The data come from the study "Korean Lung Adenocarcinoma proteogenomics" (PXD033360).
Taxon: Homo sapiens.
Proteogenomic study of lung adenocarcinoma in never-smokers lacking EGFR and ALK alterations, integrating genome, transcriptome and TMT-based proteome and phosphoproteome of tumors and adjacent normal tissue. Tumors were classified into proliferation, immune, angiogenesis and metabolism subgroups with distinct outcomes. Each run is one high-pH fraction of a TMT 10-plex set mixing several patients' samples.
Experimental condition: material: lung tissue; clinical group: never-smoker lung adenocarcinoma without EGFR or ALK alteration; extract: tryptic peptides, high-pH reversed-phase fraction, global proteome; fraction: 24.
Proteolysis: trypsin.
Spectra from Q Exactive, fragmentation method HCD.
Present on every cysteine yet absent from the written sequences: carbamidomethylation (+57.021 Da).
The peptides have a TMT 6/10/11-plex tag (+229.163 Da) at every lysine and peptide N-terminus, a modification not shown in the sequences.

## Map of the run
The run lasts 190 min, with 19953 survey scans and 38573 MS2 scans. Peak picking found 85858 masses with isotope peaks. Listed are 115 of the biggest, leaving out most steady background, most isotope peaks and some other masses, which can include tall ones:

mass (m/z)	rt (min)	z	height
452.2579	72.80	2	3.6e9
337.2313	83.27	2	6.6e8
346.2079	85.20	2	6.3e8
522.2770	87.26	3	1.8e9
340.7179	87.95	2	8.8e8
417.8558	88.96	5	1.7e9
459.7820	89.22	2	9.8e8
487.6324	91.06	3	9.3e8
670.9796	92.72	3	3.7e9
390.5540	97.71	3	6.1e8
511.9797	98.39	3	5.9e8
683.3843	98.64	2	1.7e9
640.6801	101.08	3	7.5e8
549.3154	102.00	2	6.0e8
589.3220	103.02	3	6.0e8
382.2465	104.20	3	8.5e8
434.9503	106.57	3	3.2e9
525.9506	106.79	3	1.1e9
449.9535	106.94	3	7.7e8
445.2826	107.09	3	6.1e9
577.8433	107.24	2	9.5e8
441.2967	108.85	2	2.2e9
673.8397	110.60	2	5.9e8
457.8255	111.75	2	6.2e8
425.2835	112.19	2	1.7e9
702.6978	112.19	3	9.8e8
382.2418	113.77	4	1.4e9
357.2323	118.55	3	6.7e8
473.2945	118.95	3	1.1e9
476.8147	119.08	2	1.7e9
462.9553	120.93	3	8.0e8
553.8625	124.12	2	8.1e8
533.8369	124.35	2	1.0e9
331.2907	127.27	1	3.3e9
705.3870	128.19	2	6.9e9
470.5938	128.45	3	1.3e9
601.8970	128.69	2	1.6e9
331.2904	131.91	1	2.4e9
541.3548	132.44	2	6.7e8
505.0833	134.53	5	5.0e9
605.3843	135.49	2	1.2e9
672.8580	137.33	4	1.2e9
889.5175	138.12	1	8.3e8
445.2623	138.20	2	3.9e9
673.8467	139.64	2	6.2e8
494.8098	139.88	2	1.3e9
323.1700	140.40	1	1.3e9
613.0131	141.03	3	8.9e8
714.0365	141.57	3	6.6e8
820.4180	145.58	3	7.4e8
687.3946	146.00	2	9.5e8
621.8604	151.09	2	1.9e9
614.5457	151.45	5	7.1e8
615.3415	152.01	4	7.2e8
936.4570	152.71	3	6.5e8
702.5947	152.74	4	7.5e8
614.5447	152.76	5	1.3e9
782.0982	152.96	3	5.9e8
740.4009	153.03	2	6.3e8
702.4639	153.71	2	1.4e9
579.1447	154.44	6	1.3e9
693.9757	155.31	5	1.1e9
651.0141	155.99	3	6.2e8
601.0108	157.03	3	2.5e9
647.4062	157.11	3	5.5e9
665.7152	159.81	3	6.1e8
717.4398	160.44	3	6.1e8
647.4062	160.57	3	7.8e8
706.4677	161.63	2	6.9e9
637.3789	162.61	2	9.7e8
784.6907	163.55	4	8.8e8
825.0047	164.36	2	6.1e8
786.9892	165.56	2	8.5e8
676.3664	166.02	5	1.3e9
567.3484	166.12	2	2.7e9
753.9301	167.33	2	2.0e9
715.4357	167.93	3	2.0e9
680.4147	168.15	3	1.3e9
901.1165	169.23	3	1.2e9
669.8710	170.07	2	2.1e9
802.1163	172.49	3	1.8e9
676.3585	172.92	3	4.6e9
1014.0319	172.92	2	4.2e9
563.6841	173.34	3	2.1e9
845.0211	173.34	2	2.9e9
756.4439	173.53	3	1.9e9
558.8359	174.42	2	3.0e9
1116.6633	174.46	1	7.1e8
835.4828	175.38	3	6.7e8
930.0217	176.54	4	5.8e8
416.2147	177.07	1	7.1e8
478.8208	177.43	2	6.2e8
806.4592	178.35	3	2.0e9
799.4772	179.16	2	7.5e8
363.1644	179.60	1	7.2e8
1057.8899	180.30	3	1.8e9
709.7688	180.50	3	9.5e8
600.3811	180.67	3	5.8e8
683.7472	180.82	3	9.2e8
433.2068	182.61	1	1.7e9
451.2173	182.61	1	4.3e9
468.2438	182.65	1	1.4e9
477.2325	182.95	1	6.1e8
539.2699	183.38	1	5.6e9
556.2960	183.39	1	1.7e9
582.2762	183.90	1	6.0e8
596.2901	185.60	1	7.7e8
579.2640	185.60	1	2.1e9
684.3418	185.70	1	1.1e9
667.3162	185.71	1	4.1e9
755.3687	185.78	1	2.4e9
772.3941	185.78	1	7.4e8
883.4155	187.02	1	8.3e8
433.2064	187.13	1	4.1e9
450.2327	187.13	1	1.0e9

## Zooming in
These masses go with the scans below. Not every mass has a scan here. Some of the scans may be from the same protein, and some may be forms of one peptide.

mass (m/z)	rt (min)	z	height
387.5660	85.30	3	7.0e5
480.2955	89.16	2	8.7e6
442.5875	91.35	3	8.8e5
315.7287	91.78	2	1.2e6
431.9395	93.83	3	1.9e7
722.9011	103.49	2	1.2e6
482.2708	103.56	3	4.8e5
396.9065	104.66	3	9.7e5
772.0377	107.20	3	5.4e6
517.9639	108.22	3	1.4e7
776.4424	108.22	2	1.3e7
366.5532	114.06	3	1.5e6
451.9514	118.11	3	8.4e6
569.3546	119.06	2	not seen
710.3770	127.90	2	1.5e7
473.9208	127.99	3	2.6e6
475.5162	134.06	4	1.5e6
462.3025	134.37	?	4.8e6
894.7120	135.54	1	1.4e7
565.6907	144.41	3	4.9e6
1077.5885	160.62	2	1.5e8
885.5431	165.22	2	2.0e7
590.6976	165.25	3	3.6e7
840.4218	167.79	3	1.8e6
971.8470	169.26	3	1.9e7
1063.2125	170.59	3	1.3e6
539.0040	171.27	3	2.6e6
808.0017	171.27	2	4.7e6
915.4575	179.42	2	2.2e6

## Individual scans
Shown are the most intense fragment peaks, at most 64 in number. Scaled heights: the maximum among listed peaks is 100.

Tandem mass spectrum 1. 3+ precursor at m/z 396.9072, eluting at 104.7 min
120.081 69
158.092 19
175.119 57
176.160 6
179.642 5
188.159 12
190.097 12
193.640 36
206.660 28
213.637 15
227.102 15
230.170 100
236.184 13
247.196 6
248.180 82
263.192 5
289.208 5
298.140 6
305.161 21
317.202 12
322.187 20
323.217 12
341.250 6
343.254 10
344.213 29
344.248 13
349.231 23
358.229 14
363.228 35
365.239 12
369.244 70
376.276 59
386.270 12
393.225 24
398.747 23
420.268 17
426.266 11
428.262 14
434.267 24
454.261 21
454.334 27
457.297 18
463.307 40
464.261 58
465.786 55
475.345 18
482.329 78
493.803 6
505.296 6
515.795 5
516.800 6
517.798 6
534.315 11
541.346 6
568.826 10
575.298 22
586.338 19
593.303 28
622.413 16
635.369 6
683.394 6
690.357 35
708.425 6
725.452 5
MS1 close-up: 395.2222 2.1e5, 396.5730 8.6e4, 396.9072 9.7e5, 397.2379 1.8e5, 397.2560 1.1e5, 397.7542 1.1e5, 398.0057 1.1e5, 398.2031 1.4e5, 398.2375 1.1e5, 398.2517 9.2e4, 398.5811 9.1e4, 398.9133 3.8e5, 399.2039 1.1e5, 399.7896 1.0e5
Fragment annotation: y1+ +R 175.119 | y2+ +F 322.187 | y3+ +A 393.225 | y4+ +A 464.261 | y5+ +E 593.303 | y6+ +P 690.357 | b1+ +R 386.270 | b1++ 193.640 | b4+ +LPE 725.452 | b4++ 363.228 | b5++ +A 398.747 | b6++ +A 434.267 | y1-NH3+ 158.092 | y2-NH3+ 305.161 | y5-H2O+ 575.298 | b2-NH3+ 482.329 | b4-NH3+ 708.425 | int PEA 298.140 | imm F 120.081 | whole tag 230.170
Potential peptides:
1. RLPEAAFR	99%
From: Protein TASOR 2 (TASOR2, Q5VWN6)

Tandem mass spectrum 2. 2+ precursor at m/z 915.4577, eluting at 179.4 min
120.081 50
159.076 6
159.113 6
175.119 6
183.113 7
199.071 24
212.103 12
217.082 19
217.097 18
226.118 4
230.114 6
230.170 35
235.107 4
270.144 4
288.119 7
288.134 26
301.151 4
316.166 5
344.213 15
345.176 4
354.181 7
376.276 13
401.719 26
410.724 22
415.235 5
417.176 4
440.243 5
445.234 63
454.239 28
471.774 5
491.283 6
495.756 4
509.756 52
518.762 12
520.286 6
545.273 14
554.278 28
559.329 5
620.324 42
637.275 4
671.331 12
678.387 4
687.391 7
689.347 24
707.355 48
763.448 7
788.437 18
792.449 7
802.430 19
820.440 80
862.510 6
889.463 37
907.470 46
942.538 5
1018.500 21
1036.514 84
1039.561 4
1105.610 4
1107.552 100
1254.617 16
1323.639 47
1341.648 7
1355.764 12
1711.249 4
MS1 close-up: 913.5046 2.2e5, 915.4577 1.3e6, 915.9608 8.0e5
Fragment annotation: b1+ +N 344.213 | b2+ +F 491.283 | b3+ +E 620.324 | b4+ +S 707.355 | b5+ +L 820.440 | b6+ +S 907.470 | b7+ +E 1036.514 | b8+ +A 1107.552 | b9+ +F 1254.617 | b10+ +S 1341.648 | y4-H2O+ 301.151 | b4-H2O+ 689.347 | b5-H2O+ 802.430 | b6-H2O+ 889.463 | b7-H2O+ 1018.500 | b10-H2O+ 1323.639 | a5+ 792.449 | int AS 159.076 | int ES-H2O 199.071 | int ASA-H2O 212.103 | int ES 217.082 | int FS-H2O 217.097 | int ASA 230.114 | int FS 235.107 | int SEA 288.119 | int SVAS 345.176 | imm F 120.081 | whole tag 230.170
Potential peptides:
1. NFESLSEAFSVASAAA	99%
From: Dolichyl-diphosphooligosaccharide--protein glycosyltransferase subunit 2 (RPN2, P04844)

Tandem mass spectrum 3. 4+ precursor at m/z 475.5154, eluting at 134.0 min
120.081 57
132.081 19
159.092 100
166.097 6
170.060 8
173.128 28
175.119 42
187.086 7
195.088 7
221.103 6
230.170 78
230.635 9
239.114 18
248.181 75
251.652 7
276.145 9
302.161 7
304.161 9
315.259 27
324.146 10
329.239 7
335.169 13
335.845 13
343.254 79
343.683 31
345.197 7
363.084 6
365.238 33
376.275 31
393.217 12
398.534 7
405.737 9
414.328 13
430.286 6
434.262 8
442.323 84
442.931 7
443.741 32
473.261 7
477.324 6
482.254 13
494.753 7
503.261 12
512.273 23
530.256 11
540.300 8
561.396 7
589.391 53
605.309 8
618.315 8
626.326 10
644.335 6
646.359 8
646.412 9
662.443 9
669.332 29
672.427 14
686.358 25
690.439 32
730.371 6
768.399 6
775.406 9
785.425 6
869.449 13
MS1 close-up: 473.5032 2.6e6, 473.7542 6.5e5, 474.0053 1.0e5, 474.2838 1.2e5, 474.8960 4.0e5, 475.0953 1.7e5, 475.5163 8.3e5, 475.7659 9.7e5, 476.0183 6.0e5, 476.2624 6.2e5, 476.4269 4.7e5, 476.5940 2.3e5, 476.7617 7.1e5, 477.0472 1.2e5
Fragment annotation: y1+ +R 175.119 | y2+ +E 304.161 | y3++ +R 230.635 | y5+ +PE 686.358 | y5++ 343.683 | y6+ +V 785.425 | y6++ 393.217 | y7++ +T 443.741 | y8++ +H 512.273 | y9++ +W 605.309 | b1+ +L 343.254 | b2+ +V 442.323 | b3+ +F 589.391 | b4+ +T 690.439 | y5-NH3+ 669.332 | y5-NH3++ 335.169 | y6-NH3+ 768.399 | y7-NH3+ 869.449 | y8-H2O++ 503.261 | b4-H2O+ 672.427 | a1+ 315.259 | a2+ 414.328 | a3+ 561.396 | a4+ 662.443 | int HT-H2O 221.103 | int HT 239.114 | int WH 324.146 | imm F 120.081 | imm W 159.092 | whole tag 230.170
Potential peptides:
1. LVFTWHTVPERER	99%
From: Polypeptide N-acetylgalactosaminyltransferase 12 (GALNT12, Q8IXK2)

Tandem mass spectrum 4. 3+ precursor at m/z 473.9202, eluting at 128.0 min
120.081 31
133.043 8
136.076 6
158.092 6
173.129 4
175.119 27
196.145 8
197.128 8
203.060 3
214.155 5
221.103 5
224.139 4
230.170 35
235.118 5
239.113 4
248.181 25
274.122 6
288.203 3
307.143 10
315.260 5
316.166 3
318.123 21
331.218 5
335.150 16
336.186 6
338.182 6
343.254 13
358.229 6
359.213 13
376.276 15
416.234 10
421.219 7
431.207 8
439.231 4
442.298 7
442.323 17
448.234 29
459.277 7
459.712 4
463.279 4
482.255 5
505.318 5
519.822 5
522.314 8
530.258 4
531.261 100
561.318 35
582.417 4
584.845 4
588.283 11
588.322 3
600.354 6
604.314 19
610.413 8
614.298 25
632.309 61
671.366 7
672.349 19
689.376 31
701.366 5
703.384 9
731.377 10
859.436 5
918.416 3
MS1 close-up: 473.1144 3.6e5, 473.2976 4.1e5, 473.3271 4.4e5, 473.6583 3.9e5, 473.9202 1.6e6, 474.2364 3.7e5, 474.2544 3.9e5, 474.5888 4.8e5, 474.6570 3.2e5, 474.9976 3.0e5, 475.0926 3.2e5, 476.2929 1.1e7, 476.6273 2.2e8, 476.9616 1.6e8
Fragment annotation: y1+ +R 175.119 | y2+ +C 335.150 | y3+ +L 448.234 | y4+ +L 561.318 | y5+ +Q 689.376 | b1+ +E 359.213 | b2+ +G 416.234 | b3+ +D 531.261 | b4+ +T 632.309 | b5+ +V 731.377 | b6+ +Q 859.436 | y1-NH3+ 158.092 | y2-NH3+ 318.123 | y3-NH3+ 431.207 | y5-NH3+ 672.349 | b4-H2O+ 614.298 | a1+ 331.218 | a4+ 604.314 | a5+ 703.384 | int LC 274.122 | imm C(cam) 133.043 | whole tag 230.170
Potential peptides:
1. EGDTVQLLCR	99%
From: Basal cell adhesion molecule (BCAM, P50895)

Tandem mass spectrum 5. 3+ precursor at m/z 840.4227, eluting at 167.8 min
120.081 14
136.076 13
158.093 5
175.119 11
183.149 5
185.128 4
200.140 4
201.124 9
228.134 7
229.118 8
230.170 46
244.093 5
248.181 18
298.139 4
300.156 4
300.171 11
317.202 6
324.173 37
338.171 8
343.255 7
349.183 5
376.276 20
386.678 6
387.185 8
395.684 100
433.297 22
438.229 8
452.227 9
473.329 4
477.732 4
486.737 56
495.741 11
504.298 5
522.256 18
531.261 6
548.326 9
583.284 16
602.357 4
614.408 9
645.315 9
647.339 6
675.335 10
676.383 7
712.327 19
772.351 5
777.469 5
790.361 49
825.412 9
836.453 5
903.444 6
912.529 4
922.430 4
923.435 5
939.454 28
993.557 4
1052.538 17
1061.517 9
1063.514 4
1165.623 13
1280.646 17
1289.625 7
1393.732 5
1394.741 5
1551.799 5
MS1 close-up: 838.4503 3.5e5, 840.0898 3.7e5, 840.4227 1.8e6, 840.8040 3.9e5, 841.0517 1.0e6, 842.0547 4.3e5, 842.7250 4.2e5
Fragment annotation: y1+ +R 175.119 | y3+ +SS 349.183 | y5+ +SF 583.284 | y6+ +E 712.327 | y7+ +I 825.412 | y8+ +N 939.454 | y9+ +I 1052.538 | y10+ +L 1165.623 | y11+ +D 1280.646 | y12+ +I 1393.732 | y14+ +SA 1551.799 | b1+ +S 317.202 | y1-NH3+ 158.093 | y8-NH3+ 922.430 | b5-CH4SO+ 675.335 | b6-CH4SO+ 790.361 | b7-CH4SO+ 903.444 | b9-CH4SO+ 1061.517 | b11-CH4SO+ 1289.625 | int AID 300.156 | int DISA 387.185 | imm F 120.081 | whole tag 230.170 | y8-NH3+ iso1 923.435 | y12+ iso1 1394.741
Potential peptides:
1. SSMGM(+15.99)DISAIDLINIESFSSR picked at isotope +1	50%
2. SSM(+15.99)GMDISAIDLINIESFSSR picked at isotope +1	35%
Too few site-determining ions to place the modification firmly.
From: Nucleolar protein 56 (NOP56, O00567)

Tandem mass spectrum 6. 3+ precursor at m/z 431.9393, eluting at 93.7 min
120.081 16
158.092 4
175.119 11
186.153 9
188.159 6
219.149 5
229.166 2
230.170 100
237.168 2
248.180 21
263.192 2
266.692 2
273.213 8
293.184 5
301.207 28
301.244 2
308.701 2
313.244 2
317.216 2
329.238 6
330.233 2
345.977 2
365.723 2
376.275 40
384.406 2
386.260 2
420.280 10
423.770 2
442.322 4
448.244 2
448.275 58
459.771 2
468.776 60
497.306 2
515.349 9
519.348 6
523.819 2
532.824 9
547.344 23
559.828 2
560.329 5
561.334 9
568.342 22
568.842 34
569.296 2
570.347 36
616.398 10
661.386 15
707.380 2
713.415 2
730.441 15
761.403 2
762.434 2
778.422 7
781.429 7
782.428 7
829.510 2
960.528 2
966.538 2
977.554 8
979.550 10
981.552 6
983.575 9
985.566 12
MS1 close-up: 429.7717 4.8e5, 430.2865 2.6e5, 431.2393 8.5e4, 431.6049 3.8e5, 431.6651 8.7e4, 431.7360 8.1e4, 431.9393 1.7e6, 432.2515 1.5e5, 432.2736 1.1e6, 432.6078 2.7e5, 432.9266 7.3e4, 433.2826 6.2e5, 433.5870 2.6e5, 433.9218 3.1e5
Fragment annotation: y1+ +K 376.275 | y2++ +R 266.692 | y3++ +T 317.216 | y5++ +VN 423.770 | y6++ +F 497.306 | b1+ +A 301.207 | b2+ +F 448.275 | b3+ +V 547.344 | b4+ +N 661.386 | b5+ +T 762.434 | b6++ +R 459.771 | y2-NH3+ 515.349 | y3-NH3+ 616.398 | y3-NH3++ 308.701 | y4-NH3+ 730.441 | y4-NH3++ 365.723 | y5-NH3+ 829.510 | a1+ 273.213 | a2+ 420.280 | a3+ 519.348 | imm F 120.081 | whole tag 230.170
Potential peptides:
1. AFVNTRK	98%
From: General transcription factor II-I (GTF2I, P78347)

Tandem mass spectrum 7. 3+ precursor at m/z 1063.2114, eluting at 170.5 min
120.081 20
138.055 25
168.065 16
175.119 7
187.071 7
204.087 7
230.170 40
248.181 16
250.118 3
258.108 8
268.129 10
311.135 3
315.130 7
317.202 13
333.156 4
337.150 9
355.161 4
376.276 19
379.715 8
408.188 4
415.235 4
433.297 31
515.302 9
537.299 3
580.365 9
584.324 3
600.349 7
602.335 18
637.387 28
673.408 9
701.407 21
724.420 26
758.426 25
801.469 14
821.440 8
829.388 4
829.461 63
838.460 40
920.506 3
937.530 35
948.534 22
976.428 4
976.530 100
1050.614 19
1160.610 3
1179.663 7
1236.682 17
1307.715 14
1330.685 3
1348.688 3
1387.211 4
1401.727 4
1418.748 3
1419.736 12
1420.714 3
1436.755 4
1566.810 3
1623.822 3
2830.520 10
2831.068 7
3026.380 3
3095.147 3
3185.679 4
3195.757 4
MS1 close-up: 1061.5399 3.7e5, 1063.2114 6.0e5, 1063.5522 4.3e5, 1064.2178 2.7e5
Fragment annotation: y1+ +K 376.276 | y2+ +G 433.297 | y3+ +F 580.365 | y4+ +G 637.387 | y5+ +S 724.420 | y6+ +N 838.460 | y7+ +V 937.530 | y8+ +I 1050.614 | y9+ +E 1179.663 | y10+ +G 1236.682 | y11+ +A 1307.715 | y12+ +E 1436.755 | b1+ +S 317.202 | b3+ +PT 515.302 | b4+ +S 602.335 | b5+ +V 701.407 | b6+ +G 758.426 | b7+ +A 829.461 | b8+ +F 976.530 | b10+ +PS 1160.610 | b12+ +TS 1348.688 | b13+ +A 1419.736 | b14+ +F 1566.810 | b15+ +G 1623.822 | y6-NH3+ 821.440 | y7-NH3+ 920.506 | y12-H2O+ 1418.748 | b4-H2O+ 584.324 | b12-H2O+ 1330.685 | b13-H2O+ 1401.727 | a5+ 673.408 | a7+ 801.469 | a8+ 948.534 | int GE 187.071 | int QE 258.108 | int GQE 315.130 | int FGQ 333.156 | imm F 120.081 | whole tag 230.170
Potential peptides:
1. SPTSVGAFPSTSAFGQEAGEIVNSGFGK	99%
From: Germinal-center associated nuclear protein (MCM3AP, O60318)

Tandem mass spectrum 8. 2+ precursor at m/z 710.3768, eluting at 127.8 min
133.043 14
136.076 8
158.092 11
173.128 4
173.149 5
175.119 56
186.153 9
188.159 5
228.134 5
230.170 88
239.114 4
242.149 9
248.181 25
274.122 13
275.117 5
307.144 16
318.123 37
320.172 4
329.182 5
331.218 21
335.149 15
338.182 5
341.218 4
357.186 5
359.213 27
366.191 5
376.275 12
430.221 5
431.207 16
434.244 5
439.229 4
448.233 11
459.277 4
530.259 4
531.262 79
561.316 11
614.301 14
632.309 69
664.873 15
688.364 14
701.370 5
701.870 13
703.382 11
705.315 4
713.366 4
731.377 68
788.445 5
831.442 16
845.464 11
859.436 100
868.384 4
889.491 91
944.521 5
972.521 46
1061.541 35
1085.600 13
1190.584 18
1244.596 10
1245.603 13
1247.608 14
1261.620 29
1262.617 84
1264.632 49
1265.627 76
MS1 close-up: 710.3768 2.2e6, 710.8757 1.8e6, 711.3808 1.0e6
The same neutral mass as scan 4, at another charge and at about the same time. Recurring here: scan 4's b3+, b4+, b5+, b6+, y1+, y2+, y3+ and y4+.
Fragment annotation: y1+ +R 175.119 | y2+ +C 335.149 | y3+ +L 448.233 | y4+ +L 561.316 | y6+ +VQ 788.445 | y7+ +T 889.491 | y9+ +GD 1061.541 | b1+ +E 359.213 | b3+ +GD 531.262 | b4+ +T 632.309 | b5+ +V 731.377 | b6+ +Q 859.436 | b7+ +L 972.521 | b8+ +L 1085.600 | y1-NH3+ 158.092 | y2-NH3+ 318.123 | y3-H2O+ 430.221 | y3-NH3+ 431.207 | b4-H2O+ 614.301 | b5-H2O+ 713.366 | a1+ 331.218 | a5+ 703.382 | a6+ 831.442 | a7+ 944.521 | precursor-H2O++ 701.370 | precursor-NH3++ 701.870 | int VQ 228.134 | int QL 242.149 | int LC 274.122 | int TVQ 329.182 | int VQL 341.218 | imm C(cam) 133.043 | whole tag 230.170
Potential peptides:
1. EGDTVQLLCR	99%
From: Basal cell adhesion molecule (BCAM, P50895)

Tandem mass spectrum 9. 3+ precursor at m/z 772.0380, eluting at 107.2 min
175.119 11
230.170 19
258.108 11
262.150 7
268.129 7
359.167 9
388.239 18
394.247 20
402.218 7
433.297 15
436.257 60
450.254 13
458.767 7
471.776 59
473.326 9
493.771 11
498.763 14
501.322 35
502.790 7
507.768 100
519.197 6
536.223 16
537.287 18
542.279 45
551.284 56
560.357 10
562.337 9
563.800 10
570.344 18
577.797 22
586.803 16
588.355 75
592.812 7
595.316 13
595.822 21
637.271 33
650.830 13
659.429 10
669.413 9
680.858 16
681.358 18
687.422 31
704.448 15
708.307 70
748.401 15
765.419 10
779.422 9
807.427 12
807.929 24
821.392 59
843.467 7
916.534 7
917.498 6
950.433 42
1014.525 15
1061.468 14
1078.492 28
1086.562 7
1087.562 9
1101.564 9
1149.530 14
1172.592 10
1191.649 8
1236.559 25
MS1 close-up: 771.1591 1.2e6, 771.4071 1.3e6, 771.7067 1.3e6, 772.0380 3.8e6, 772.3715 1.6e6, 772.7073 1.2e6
Fragment annotation: y1+ +R 175.119 | y2+ +S 262.150 | y4+ +CN 536.223 | y5+ +T 637.271 | y6+ +A 708.307 | y7+ +I 821.392 | y8+ +E 950.433 | y9+ +Q 1078.492 | y10+ +A 1149.530 | y11+ +S 1236.559 | b2+ +GT 388.239 | b3+ +L 501.322 | b4+ +S 588.355 | b5+ +V 687.422 | y3-NH3+ 359.167 | y4-NH3+ 519.197 | y9-NH3+ 1061.468 | b4-H2O+ 570.344 | b5-H2O+ 669.413 | b8-CH4SO+ 1014.525 | b9-CH4SO+ 1101.564 | b10-CH4SO+ 1172.592 | a3+ 473.326 | a4+ 560.357 | a5+ 659.429 | whole tag 230.170
Potential peptides:
1. GTLSVM(+15.99)EDSAQEIATCNSR	90%
From: Basal cell adhesion molecule (BCAM, P50895)

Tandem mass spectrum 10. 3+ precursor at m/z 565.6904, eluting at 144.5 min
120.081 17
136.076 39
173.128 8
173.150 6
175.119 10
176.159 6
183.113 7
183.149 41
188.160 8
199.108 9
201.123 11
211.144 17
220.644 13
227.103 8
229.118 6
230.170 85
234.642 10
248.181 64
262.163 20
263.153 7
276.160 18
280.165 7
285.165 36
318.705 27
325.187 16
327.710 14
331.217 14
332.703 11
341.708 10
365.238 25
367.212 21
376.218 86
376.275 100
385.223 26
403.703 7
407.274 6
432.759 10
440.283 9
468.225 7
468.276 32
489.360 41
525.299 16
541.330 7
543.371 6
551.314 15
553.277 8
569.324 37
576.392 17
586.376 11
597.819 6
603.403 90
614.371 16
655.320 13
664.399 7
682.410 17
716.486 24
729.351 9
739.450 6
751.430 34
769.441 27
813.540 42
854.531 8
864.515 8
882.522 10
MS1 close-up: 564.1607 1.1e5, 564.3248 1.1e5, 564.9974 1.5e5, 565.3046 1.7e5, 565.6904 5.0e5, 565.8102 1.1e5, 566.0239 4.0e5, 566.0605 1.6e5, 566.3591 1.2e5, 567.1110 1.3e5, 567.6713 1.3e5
Fragment annotation: y1+ +K 376.275 | y2+ +L 489.360 | y3+ +N 603.403 | y4+ +I 716.486 | y5+ +P 813.540 | y5++ 407.274 | b1+ +T 331.217 | b2+ +H 468.276 | b2++ 234.642 | b3+ +T 569.324 | b3++ 285.165 | b4+ +I 682.410 | b4++ 341.708 | b5+ +S 769.441 | b5++ 385.223 | b6+ +L 882.522 | y3-NH3+ 586.376 | b3-H2O+ 551.314 | b3-H2O++ 276.160 | b4-H2O+ 664.399 | b4-H2O++ 332.703 | b5-H2O+ 751.430 | b5-H2O++ 376.218 | b6-H2O+ 864.515 | b6-H2O++ 432.759 | a2+ 440.283 | a3+ 541.330 | a6+ 854.531 | int IS-CO 173.128 | int IS-H2O 183.113 | int LP-CO 183.149 | int IS 201.123 | int LP 211.144 | int PIN 325.187 | whole tag 230.170
Potential peptides:
1. THTISLPINLK	99%
From: von Willebrand factor A domain-containing protein 8 (VWA8, A3KMH1)

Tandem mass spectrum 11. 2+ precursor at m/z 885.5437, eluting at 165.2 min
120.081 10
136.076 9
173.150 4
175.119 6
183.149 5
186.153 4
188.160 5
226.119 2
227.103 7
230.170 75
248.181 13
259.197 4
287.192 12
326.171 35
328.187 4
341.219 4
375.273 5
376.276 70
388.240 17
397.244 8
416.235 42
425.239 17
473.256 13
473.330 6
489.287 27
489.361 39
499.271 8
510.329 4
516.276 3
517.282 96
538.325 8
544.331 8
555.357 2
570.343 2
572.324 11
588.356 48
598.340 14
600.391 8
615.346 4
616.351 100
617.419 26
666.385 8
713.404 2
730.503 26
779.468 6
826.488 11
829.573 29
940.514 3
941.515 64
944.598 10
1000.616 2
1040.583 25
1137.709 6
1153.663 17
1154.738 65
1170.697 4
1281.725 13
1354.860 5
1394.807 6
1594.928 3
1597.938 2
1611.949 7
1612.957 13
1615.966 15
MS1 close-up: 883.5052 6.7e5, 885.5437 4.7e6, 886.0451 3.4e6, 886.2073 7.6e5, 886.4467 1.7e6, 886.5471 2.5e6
Fragment annotation: y1+ +K 376.276 | y2+ +I 489.361 | y3+ +Q 617.419 | y4+ +L 730.503 | y5+ +V 829.573 | y6+ +D 944.598 | y8+ +PL 1154.738 | y10+ +TV 1354.860 | b1+ +G 287.192 | b2+ +E 416.235 | b3+ +T 517.282 | b4+ +V 616.351 | b5+ +P 713.404 | b6+ +L 826.488 | b7+ +D 941.515 | b8+ +V 1040.583 | b9+ +L 1153.663 | b10+ +Q 1281.725 | b11+ +I 1394.807 | y3-NH3+ 600.391 | y8-NH3+ 1137.709 | b3-H2O+ 499.271 | b4-H2O+ 598.340 | a1+ 259.197 | a2+ 388.240 | a3+ 489.287 | a4+ 588.356 | int PLD 326.171 | int LDV 328.187 | int VLQ 341.219 | int VPLD 425.239 | int PLDVL 538.325 | int PLDVLQ 666.385 | whole tag 230.170
Potential peptides:
1. GETVPLDVLQIK	99%
From: Acylglycerol kinase, mitochondrial (AGK, Q53H12)

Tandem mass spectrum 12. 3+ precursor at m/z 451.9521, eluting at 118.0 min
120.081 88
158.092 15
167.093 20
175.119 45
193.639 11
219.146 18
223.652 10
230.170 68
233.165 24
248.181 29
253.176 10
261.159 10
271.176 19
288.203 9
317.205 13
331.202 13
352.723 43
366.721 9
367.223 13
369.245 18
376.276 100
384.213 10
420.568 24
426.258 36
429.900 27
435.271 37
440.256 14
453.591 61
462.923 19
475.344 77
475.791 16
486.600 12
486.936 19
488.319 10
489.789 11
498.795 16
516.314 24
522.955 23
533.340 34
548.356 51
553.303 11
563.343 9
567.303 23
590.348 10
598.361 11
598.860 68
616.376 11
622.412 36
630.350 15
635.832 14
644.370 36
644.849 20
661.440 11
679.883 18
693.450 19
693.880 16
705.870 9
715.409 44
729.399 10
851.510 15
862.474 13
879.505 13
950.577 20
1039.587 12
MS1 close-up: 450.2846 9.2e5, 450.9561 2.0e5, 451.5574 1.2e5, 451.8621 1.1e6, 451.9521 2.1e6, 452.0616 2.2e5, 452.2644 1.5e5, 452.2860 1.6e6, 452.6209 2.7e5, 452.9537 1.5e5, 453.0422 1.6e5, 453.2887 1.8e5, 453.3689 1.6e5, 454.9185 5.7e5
Fragment annotation: y1+ +K 376.276 | y2+ +V 475.344 | y3+ +F 622.412 | y4+ +A 693.450 | b1++ +R 193.639 | b2+ +F 533.340 | b3++ +Q 331.202 | b4++ +A 366.721 | b5+ +F 879.505 | b5++ 440.256 | b6++ +V 489.789 | b2-NH3+ 516.314 | b3-NH3+ 644.370 | b4-NH3+ 715.409 | b5-NH3+ 862.474 | a5+ 851.510 | imm F 120.081 | whole tag 230.170
Potential peptides:
1. RFQAFVK	99%
From: A-kinase anchor protein 13 (AKAP13, Q12802)

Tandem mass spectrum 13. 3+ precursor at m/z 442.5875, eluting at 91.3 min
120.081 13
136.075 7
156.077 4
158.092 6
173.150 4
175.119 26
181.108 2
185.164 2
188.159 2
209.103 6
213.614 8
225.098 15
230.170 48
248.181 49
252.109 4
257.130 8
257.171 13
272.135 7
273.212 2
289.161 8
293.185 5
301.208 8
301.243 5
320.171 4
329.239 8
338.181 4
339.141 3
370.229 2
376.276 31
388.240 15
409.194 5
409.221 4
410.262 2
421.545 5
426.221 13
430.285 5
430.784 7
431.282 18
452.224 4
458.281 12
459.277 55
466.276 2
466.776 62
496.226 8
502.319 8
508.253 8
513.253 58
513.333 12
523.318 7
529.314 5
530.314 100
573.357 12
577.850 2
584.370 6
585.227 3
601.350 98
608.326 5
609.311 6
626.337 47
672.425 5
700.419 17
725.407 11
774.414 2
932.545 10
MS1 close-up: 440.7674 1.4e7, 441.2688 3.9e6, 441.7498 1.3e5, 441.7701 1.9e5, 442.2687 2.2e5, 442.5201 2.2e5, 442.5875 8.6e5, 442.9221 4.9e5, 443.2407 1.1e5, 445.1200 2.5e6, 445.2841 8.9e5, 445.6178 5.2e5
Fragment annotation: y1+ +R 175.119 | y2+ +N 289.161 | y3+ +H 426.221 | y3++ 213.614 | y4+ +S 513.253 | y4++ 257.130 | y5+ +L 626.337 | y6+ +V 725.407 | b1+ +A 301.208 | b2+ +S 388.240 | b3+ +A 459.277 | b4+ +A 530.314 | b5+ +A 601.350 | b6+ +V 700.419 | y1-NH3+ 158.092 | y2-NH3+ 272.135 | y3-NH3+ 409.194 | y4-NH3+ 496.226 | y5-H2O+ 608.326 | y5-NH3+ 609.311 | b2-H2O+ 370.229 | a1+ 273.212 | a3+ 431.282 | a4+ 502.319 | a5+ 573.357 | a6+ 672.425 | int SH 225.098 | int HN 252.109 | int LSH-H2O 320.171 | int LSH 338.181 | int SHN 339.141 | int LSHN 452.224 | whole tag 230.170
Potential peptides:
1. ASAAAVLSHNR	99%
From: Dolichyl-diphosphooligosaccharide--protein glycosyltransferase subunit 2 (RPN2, P04844)

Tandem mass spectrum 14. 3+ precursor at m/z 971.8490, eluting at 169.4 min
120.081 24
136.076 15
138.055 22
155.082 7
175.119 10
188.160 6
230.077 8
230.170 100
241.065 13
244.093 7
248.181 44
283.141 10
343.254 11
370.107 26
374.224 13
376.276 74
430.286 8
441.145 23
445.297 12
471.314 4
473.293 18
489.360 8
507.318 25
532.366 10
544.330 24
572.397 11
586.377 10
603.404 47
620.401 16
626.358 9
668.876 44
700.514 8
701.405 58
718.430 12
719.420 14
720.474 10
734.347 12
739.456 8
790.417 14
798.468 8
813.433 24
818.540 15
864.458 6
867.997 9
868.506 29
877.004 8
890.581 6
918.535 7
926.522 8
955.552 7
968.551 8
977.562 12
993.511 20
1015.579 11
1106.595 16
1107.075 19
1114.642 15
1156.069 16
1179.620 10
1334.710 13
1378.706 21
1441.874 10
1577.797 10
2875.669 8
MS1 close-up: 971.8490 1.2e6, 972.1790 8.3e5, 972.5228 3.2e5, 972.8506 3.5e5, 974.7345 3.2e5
Fragment annotation: y1+ +K 376.276 | y3+ +GV 532.366 | y4+ +A 603.404 | y5+ +D 718.430 | y10++ 668.876 | y12++ +QD 790.417 | y17++ 1107.075 | b2+ +GS 374.224 | b3+ +V 473.293 | b4+ +I 586.377 | b5+ +D 701.405 | b7+ +YE 993.511 | b8+ +L 1106.595 | b10+ +ID 1334.710 | b12+ +QD 1577.797 | b18++ 1156.069 | a3+ 445.297 | int DAG 244.093 | imm Y 136.076 | whole tag 230.170
Potential peptides:
1. GSVIDYELIDQDARDLYDAGVK	99%
From: Annexin A2 (ANXA2, P07355)

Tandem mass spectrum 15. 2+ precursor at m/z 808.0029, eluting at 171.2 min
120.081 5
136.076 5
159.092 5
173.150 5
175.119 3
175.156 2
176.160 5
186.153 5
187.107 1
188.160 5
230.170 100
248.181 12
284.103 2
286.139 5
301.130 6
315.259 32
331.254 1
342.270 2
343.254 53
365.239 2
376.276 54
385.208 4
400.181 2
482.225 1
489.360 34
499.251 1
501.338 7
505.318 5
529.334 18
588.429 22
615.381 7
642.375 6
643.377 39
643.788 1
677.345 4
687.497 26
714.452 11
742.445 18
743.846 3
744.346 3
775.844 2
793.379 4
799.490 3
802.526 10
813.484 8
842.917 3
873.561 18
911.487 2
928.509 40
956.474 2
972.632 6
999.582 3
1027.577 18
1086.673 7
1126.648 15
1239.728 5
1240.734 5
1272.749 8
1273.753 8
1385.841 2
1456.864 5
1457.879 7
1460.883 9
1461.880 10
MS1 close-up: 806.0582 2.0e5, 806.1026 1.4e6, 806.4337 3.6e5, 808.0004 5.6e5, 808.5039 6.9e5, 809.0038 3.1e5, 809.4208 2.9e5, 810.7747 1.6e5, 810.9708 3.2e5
Fragment annotation: y1+ +K 376.276 | y2+ +I 489.360 | y3+ +V 588.429 | y4+ +V 687.497 | y5+ +D 802.526 | y6+ +A 873.561 | y7+ +V 972.632 | y8+ +N 1086.673 | y9+ +W 1272.749 | b1+ +L 343.254 | b2+ +W 529.334 | b3+ +N 643.377 | b4+ +V 742.445 | b5+ +A 813.484 | b6+ +D 928.509 | b7+ +V 1027.577 | b8+ +V 1126.648 | b9+ +I 1239.728 | b6-NH3+ 911.487 | a1+ 315.259 | a2+ 501.338 | a3+ 615.381 | a4+ 714.452 | a7+ 999.582 | precursor-NH3++ 799.490 | int VAD 286.139 | int WN 301.130 | int VADV 385.208 | int NVAD 400.181 | imm W 159.092 | whole tag 230.170 | b9+ iso1 1240.734 | y9+ iso1 1273.753
Potential peptides:
1. LWNVADVVIK	99%
From: Dolichyl-diphosphooligosaccharide--protein glycosyltransferase subunit 2 (RPN2, P04844)

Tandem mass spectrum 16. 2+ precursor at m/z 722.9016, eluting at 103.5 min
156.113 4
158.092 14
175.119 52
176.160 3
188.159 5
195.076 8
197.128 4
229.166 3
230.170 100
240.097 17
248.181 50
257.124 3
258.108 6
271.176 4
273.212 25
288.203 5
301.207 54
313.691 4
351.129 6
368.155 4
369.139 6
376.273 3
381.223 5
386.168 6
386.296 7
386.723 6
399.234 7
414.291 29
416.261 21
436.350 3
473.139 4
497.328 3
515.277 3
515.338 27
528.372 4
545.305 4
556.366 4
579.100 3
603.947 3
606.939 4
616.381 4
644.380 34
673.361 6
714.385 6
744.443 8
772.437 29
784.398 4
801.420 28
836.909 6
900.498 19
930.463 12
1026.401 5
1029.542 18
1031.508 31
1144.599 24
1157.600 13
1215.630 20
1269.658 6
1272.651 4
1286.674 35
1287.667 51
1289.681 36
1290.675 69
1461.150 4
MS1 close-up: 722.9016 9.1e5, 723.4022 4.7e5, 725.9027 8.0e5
Fragment annotation: y1+ +R 175.119 | y2+ +L 288.203 | y3+ +Q 416.261 | y4+ +E 545.305 | y5+ +Q 673.361 | y6+ +Q 801.420 | y7+ +E 930.463 | y8+ +T 1031.508 | y9+ +L 1144.599 | b1+ +A 301.207 | b2+ +L 414.291 | b3+ +T 515.338 | b4+ +E 644.380 | b5+ +Q 772.437 | b6+ +Q 900.498 | b7+ +E 1029.542 | b8+ +Q 1157.600 | y1-NH3+ 158.092 | y2-NH3+ 271.176 | y3-NH3+ 399.234 | y6-NH3+ 784.398 | b3-H2O+ 497.328 | a1+ 273.212 | a2+ 386.296 | a5+ 744.443 | precursor-NH3++ 714.385 | int EQ-H2O 240.097 | int QQ 257.124 | int EQ 258.108 | int EQQ-H2O 368.155 | int EQQ 386.168 | whole tag 230.170
Potential peptides:
1. ALTEQQEQLR	99%
From: RAS protein activator like-3 (RASAL3, Q86YV0)

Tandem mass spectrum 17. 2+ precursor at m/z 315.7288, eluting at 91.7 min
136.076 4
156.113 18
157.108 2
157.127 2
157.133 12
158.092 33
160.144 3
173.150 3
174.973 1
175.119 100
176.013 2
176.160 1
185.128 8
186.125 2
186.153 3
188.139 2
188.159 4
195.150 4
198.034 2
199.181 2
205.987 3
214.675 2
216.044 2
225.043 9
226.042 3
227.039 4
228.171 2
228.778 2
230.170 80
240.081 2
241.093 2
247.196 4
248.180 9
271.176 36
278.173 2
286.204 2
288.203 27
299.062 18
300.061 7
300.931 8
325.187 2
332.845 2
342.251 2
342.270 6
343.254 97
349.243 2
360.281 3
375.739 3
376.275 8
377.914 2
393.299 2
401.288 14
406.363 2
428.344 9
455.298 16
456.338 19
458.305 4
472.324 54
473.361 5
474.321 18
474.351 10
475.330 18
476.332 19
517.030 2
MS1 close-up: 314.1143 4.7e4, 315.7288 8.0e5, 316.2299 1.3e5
Fragment annotation: none
Potential peptides: no peptide assigned

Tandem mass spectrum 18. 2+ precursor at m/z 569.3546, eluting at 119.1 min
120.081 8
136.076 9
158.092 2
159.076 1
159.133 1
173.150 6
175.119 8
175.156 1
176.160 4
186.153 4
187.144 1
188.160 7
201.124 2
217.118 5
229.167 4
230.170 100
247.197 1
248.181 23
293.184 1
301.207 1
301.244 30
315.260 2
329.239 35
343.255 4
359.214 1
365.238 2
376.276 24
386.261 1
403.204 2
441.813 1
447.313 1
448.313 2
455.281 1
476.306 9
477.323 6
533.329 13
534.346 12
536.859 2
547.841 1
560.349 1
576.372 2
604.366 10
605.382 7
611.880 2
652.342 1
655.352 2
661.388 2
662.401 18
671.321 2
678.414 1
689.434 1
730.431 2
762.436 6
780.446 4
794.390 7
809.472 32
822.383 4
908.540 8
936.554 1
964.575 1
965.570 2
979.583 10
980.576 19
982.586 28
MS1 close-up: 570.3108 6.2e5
Fragment annotation: y1+ +K 376.276 | y2+ +A 447.313 | y3+ +S 534.346 | y4+ +A 605.382 | y5+ +G 662.401 | y6+ +F 809.472 | b1+ +V 329.239 | b2+ +F 476.306 | b3+ +G 533.329 | b4+ +A 604.366 | b6+ +SA 762.436 | a1+ 301.244 | a2+ 448.313 | a4+ 576.372 | precursor-H2O++ 560.349 | int AS 159.076 | imm F 120.081 | whole tag 230.170
Potential peptides:
1. VFGASAK	99%
From: Glycogenin-1 (GYG1, P46976)

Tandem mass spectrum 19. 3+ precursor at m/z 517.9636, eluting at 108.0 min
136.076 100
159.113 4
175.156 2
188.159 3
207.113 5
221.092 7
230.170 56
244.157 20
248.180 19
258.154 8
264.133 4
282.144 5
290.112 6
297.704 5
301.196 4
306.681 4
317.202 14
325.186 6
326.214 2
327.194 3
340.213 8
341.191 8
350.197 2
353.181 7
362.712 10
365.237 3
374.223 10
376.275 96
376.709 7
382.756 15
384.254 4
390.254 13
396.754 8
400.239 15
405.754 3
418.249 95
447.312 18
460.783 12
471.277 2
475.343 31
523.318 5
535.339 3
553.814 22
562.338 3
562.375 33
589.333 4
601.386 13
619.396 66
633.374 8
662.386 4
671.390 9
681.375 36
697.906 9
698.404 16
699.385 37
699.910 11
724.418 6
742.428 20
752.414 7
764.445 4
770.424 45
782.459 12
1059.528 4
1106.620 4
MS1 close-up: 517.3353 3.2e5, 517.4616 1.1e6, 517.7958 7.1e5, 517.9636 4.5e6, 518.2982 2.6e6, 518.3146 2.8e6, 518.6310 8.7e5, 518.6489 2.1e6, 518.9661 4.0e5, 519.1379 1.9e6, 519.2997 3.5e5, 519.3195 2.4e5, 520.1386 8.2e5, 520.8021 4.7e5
Fragment annotation: y1+ +K 376.275 | y2+ +V 475.343 | y3+ +S 562.375 | y4+ +G 619.396 | y5+ +Y 782.459 | b1+ +S 317.202 | b2+ +T 418.249 | b5+ +PPS 699.385 | b6+ +A 770.424 | y4-H2O+ 601.386 | y4-H2O++ 301.196 | y5-H2O+ 764.445 | b2-H2O+ 400.239 | b5-H2O+ 681.375 | b6-H2O+ 752.414 | b9-H2O+ 1059.528 | a2+ 390.254 | a5+ 671.390 | a6+ 742.428 | int YG 221.092 | int PPS-H2O 264.133 | int PPS 282.144 | int PPSA 353.181 | imm Y 136.076 | whole tag 230.170
Potential peptides:
1. STPPSAYGSVK	99%
From: Annexin A2 (ANXA2, P07355) (or a close relative)

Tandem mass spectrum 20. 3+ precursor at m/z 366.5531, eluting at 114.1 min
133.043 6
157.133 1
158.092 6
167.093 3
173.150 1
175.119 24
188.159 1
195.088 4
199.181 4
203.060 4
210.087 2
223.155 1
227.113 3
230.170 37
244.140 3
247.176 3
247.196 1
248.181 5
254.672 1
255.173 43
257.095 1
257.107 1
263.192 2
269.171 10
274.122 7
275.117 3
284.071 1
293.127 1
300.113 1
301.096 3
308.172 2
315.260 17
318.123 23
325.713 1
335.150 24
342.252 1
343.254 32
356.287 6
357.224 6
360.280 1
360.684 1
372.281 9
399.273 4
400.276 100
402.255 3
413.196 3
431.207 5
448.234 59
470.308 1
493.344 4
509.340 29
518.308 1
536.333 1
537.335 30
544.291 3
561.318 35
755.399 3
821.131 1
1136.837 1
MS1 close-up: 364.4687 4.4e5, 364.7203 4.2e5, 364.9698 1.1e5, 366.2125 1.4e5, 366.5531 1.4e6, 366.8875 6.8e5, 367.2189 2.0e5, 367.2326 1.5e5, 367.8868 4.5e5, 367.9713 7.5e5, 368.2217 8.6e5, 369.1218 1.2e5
Fragment annotation: y1+ +R 175.119 | y2+ +C 335.150 | y3+ +L 448.234 | y4+ +L 561.318 | y6+ +GH 755.399 | b1+ +L 343.254 | b2+ +G 400.276 | b3+ +H 537.335 | b3++ 269.171 | b4++ +L 325.713 | y1-NH3+ 158.092 | y2-NH3+ 318.123 | y3-NH3+ 431.207 | y4-NH3+ 544.291 | a1+ 315.260 | a2+ 372.281 | a3+ 509.340 | int GH-CO 167.093 | int GH 195.088 | int LC 274.122 | int GHL 308.172 | imm C(cam) 133.043 | whole tag 230.170
Potential peptides:
1. LGHLLCR	99%
From: Integrator complex subunit 1 (INTS1, Q8N201)

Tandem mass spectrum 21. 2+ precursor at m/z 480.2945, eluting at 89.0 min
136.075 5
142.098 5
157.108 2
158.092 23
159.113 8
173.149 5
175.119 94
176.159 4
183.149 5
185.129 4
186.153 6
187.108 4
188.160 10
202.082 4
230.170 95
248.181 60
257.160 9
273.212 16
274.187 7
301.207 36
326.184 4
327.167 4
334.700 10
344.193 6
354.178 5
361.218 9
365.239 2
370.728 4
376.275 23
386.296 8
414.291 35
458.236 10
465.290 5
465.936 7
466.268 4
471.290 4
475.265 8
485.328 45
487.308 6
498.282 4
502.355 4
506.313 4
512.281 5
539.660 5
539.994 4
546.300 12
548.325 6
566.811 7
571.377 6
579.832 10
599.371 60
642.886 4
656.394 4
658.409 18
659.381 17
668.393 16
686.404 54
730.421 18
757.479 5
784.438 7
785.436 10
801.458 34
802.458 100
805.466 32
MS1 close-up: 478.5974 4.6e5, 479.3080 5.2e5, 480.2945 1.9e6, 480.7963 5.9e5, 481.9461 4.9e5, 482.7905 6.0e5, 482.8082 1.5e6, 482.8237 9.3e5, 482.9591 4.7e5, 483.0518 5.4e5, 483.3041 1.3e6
Fragment annotation: y1+ +R 175.119 | y2+ +V 274.187 | y3+ +S 361.218 | y4+ +N 475.265 | y5+ +A 546.300 | y6+ +L 659.381 | b1+ +A 301.207 | b2+ +L 414.291 | b3+ +A 485.328 | b4+ +N 599.371 | b5+ +S 686.404 | y1-H2O+ 157.108 | y1-NH3+ 158.092 | y2-NH3+ 257.160 | y3-NH3+ 344.193 | y4-NH3+ 458.236 | b5-H2O+ 668.393 | a1+ 273.212 | a2+ 386.296 | a4+ 571.377 | a5+ 658.409 | precursor-H2O++ 471.290 | int SV-CO 159.113 | int LA 185.129 | int SV 187.108 | int NS 202.082 | whole tag 230.170
Potential peptides:
1. ALANSVR	99%
From: Polypeptide N-acetylgalactosaminyltransferase 12 (GALNT12, Q8IXK2)

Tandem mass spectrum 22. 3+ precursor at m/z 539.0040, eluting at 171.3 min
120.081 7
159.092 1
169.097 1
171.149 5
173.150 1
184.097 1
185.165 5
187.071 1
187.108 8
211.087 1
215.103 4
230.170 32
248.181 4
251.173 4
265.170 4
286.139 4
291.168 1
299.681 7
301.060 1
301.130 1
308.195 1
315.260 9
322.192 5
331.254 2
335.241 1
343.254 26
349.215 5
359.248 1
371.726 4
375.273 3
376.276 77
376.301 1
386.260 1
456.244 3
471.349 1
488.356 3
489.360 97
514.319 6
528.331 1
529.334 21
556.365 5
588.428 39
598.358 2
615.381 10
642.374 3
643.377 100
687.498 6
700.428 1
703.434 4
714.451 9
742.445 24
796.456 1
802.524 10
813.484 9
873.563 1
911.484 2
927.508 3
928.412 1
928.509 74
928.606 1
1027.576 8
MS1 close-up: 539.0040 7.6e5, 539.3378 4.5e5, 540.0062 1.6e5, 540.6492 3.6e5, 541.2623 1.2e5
Same neutral mass as scan 15, at another charge and at about the same time. Recurring here: scan 15's b6+, b7+, y1+, y2+, y3+, y4+, y5+ and y6+.
Fragment annotation: y1+ +K 376.276 | y2+ +I 489.360 | y3+ +V 588.428 | y4+ +V 687.498 | y5+ +D 802.524 | y6+ +A 873.563 | b1+ +L 343.254 | b2+ +W 529.334 | b3+ +N 643.377 | b4+ +V 742.445 | b5+ +A 813.484 | b6+ +D 928.509 | b7+ +V 1027.576 | y1-NH3+ 359.248 | y2-H2O+ 471.349 | b5-NH3+ 796.456 | b6-NH3+ 911.484 | a1+ 315.260 | a3+ 615.381 | a4+ 714.451 | int AD 187.071 | int DV-CO 187.108 | int DV 215.103 | int VAD 286.139 | int WN 301.130 | imm W 159.092 | whole tag 230.170
Potential peptides:
1. LWNVADVVIK	99%
From: Dolichyl-diphosphooligosaccharide--protein glycosyltransferase subunit 2 (RPN2, P04844)

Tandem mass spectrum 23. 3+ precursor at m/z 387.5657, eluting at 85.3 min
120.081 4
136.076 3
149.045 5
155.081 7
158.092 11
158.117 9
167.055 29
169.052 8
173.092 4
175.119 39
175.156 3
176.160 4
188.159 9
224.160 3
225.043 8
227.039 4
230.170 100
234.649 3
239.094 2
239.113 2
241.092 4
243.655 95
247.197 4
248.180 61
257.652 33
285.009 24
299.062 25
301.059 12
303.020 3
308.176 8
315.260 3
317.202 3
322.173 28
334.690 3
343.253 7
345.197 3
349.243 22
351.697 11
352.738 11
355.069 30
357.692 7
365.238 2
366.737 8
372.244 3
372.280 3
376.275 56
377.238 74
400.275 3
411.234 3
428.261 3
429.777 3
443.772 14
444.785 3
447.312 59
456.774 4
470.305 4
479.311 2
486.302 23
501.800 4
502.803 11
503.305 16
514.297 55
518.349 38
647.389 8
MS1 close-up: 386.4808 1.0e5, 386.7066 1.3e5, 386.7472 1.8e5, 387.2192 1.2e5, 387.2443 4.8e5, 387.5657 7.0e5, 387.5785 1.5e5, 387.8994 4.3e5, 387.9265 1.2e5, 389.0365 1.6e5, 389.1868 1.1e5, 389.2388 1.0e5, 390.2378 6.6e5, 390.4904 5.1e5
Fragment annotation: none
Potential peptides: no confident match

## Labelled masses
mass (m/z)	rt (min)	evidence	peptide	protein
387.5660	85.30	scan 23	unknown	-
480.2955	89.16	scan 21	ALANSVR	GALNT12
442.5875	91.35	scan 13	ASAAAVLSHNR	RPN2
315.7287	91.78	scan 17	unknown	-
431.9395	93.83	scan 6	AFVNTRK	GTF2I
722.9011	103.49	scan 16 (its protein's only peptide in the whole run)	ALTEQQEQLR	RASAL3 (rests on one peptide)
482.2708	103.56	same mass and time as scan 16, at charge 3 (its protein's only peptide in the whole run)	ALTEQQEQLR	RASAL3 (rests on one peptide)
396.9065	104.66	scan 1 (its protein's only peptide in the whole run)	RLPEAAFR	TASOR2 (rests on one peptide)
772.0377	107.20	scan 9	GTLSVM(+15.99)EDSAQEIATCNSR	BCAM
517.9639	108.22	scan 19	STPPSAYGSVK	ANXA2 (or a close relative)
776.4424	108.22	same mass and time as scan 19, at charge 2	STPPSAYGSVK	ANXA2 (or a close relative)
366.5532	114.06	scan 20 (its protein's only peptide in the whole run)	LGHLLCR	INTS1 (rests on one peptide)
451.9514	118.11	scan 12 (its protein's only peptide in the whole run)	RFQAFVK	AKAP13 (rests on one peptide)
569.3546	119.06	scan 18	VFGASAK	GYG1
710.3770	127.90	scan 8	EGDTVQLLCR	BCAM
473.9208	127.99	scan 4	EGDTVQLLCR	BCAM
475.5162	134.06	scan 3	LVFTWHTVPERER	GALNT12
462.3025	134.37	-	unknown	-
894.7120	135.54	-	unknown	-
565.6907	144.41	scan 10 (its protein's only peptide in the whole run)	THTISLPINLK	VWA8 (rests on one peptide)
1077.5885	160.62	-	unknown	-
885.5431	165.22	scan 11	GETVPLDVLQIK	AGK
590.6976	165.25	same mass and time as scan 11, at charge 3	GETVPLDVLQIK	AGK
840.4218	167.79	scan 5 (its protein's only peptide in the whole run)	SSMGM(+15.99)DISAIDLINIESFSSR picked at isotope +1 (site uncertain)	NOP56 (rests on one peptide)
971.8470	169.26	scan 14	GSVIDYELIDQDARDLYDAGVK	ANXA2
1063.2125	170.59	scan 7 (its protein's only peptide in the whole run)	SPTSVGAFPSTSAFGQEAGEIVNSGFGK	MCM3AP (rests on one peptide)
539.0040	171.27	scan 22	LWNVADVVIK	RPN2
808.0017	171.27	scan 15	LWNVADVVIK	RPN2
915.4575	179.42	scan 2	NFESLSEAFSVASAAA	RPN2

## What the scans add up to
- Scans 2, 13, 15 and 22: 3 peptides of Dolichyl-diphosphooligosaccharide--protein glycosyltransferase subunit 2 (RPN2, P04844). These scans cover residues 245-266 and 495-504 of its 631 residues.
- Scans 3 and 21: 2 peptides of Polypeptide N-acetylgalactosaminyltransferase 12 (GALNT12, Q8IXK2). These scans cover residues 283-295 and 376-382 of its 581 residues.
- Scans 4, 8 and 9: 2 peptides of Basal cell adhesion molecule (BCAM, P50895). These scans cover residues 157-175 and 283-292 of its 628 residues.
- Scans 14 and 19: 2 peptides of Annexin A2 (ANXA2, P07355). These scans cover residues 18-28 and 183-204 of its 339 residues. 1 of the peptides could also come from a close relative.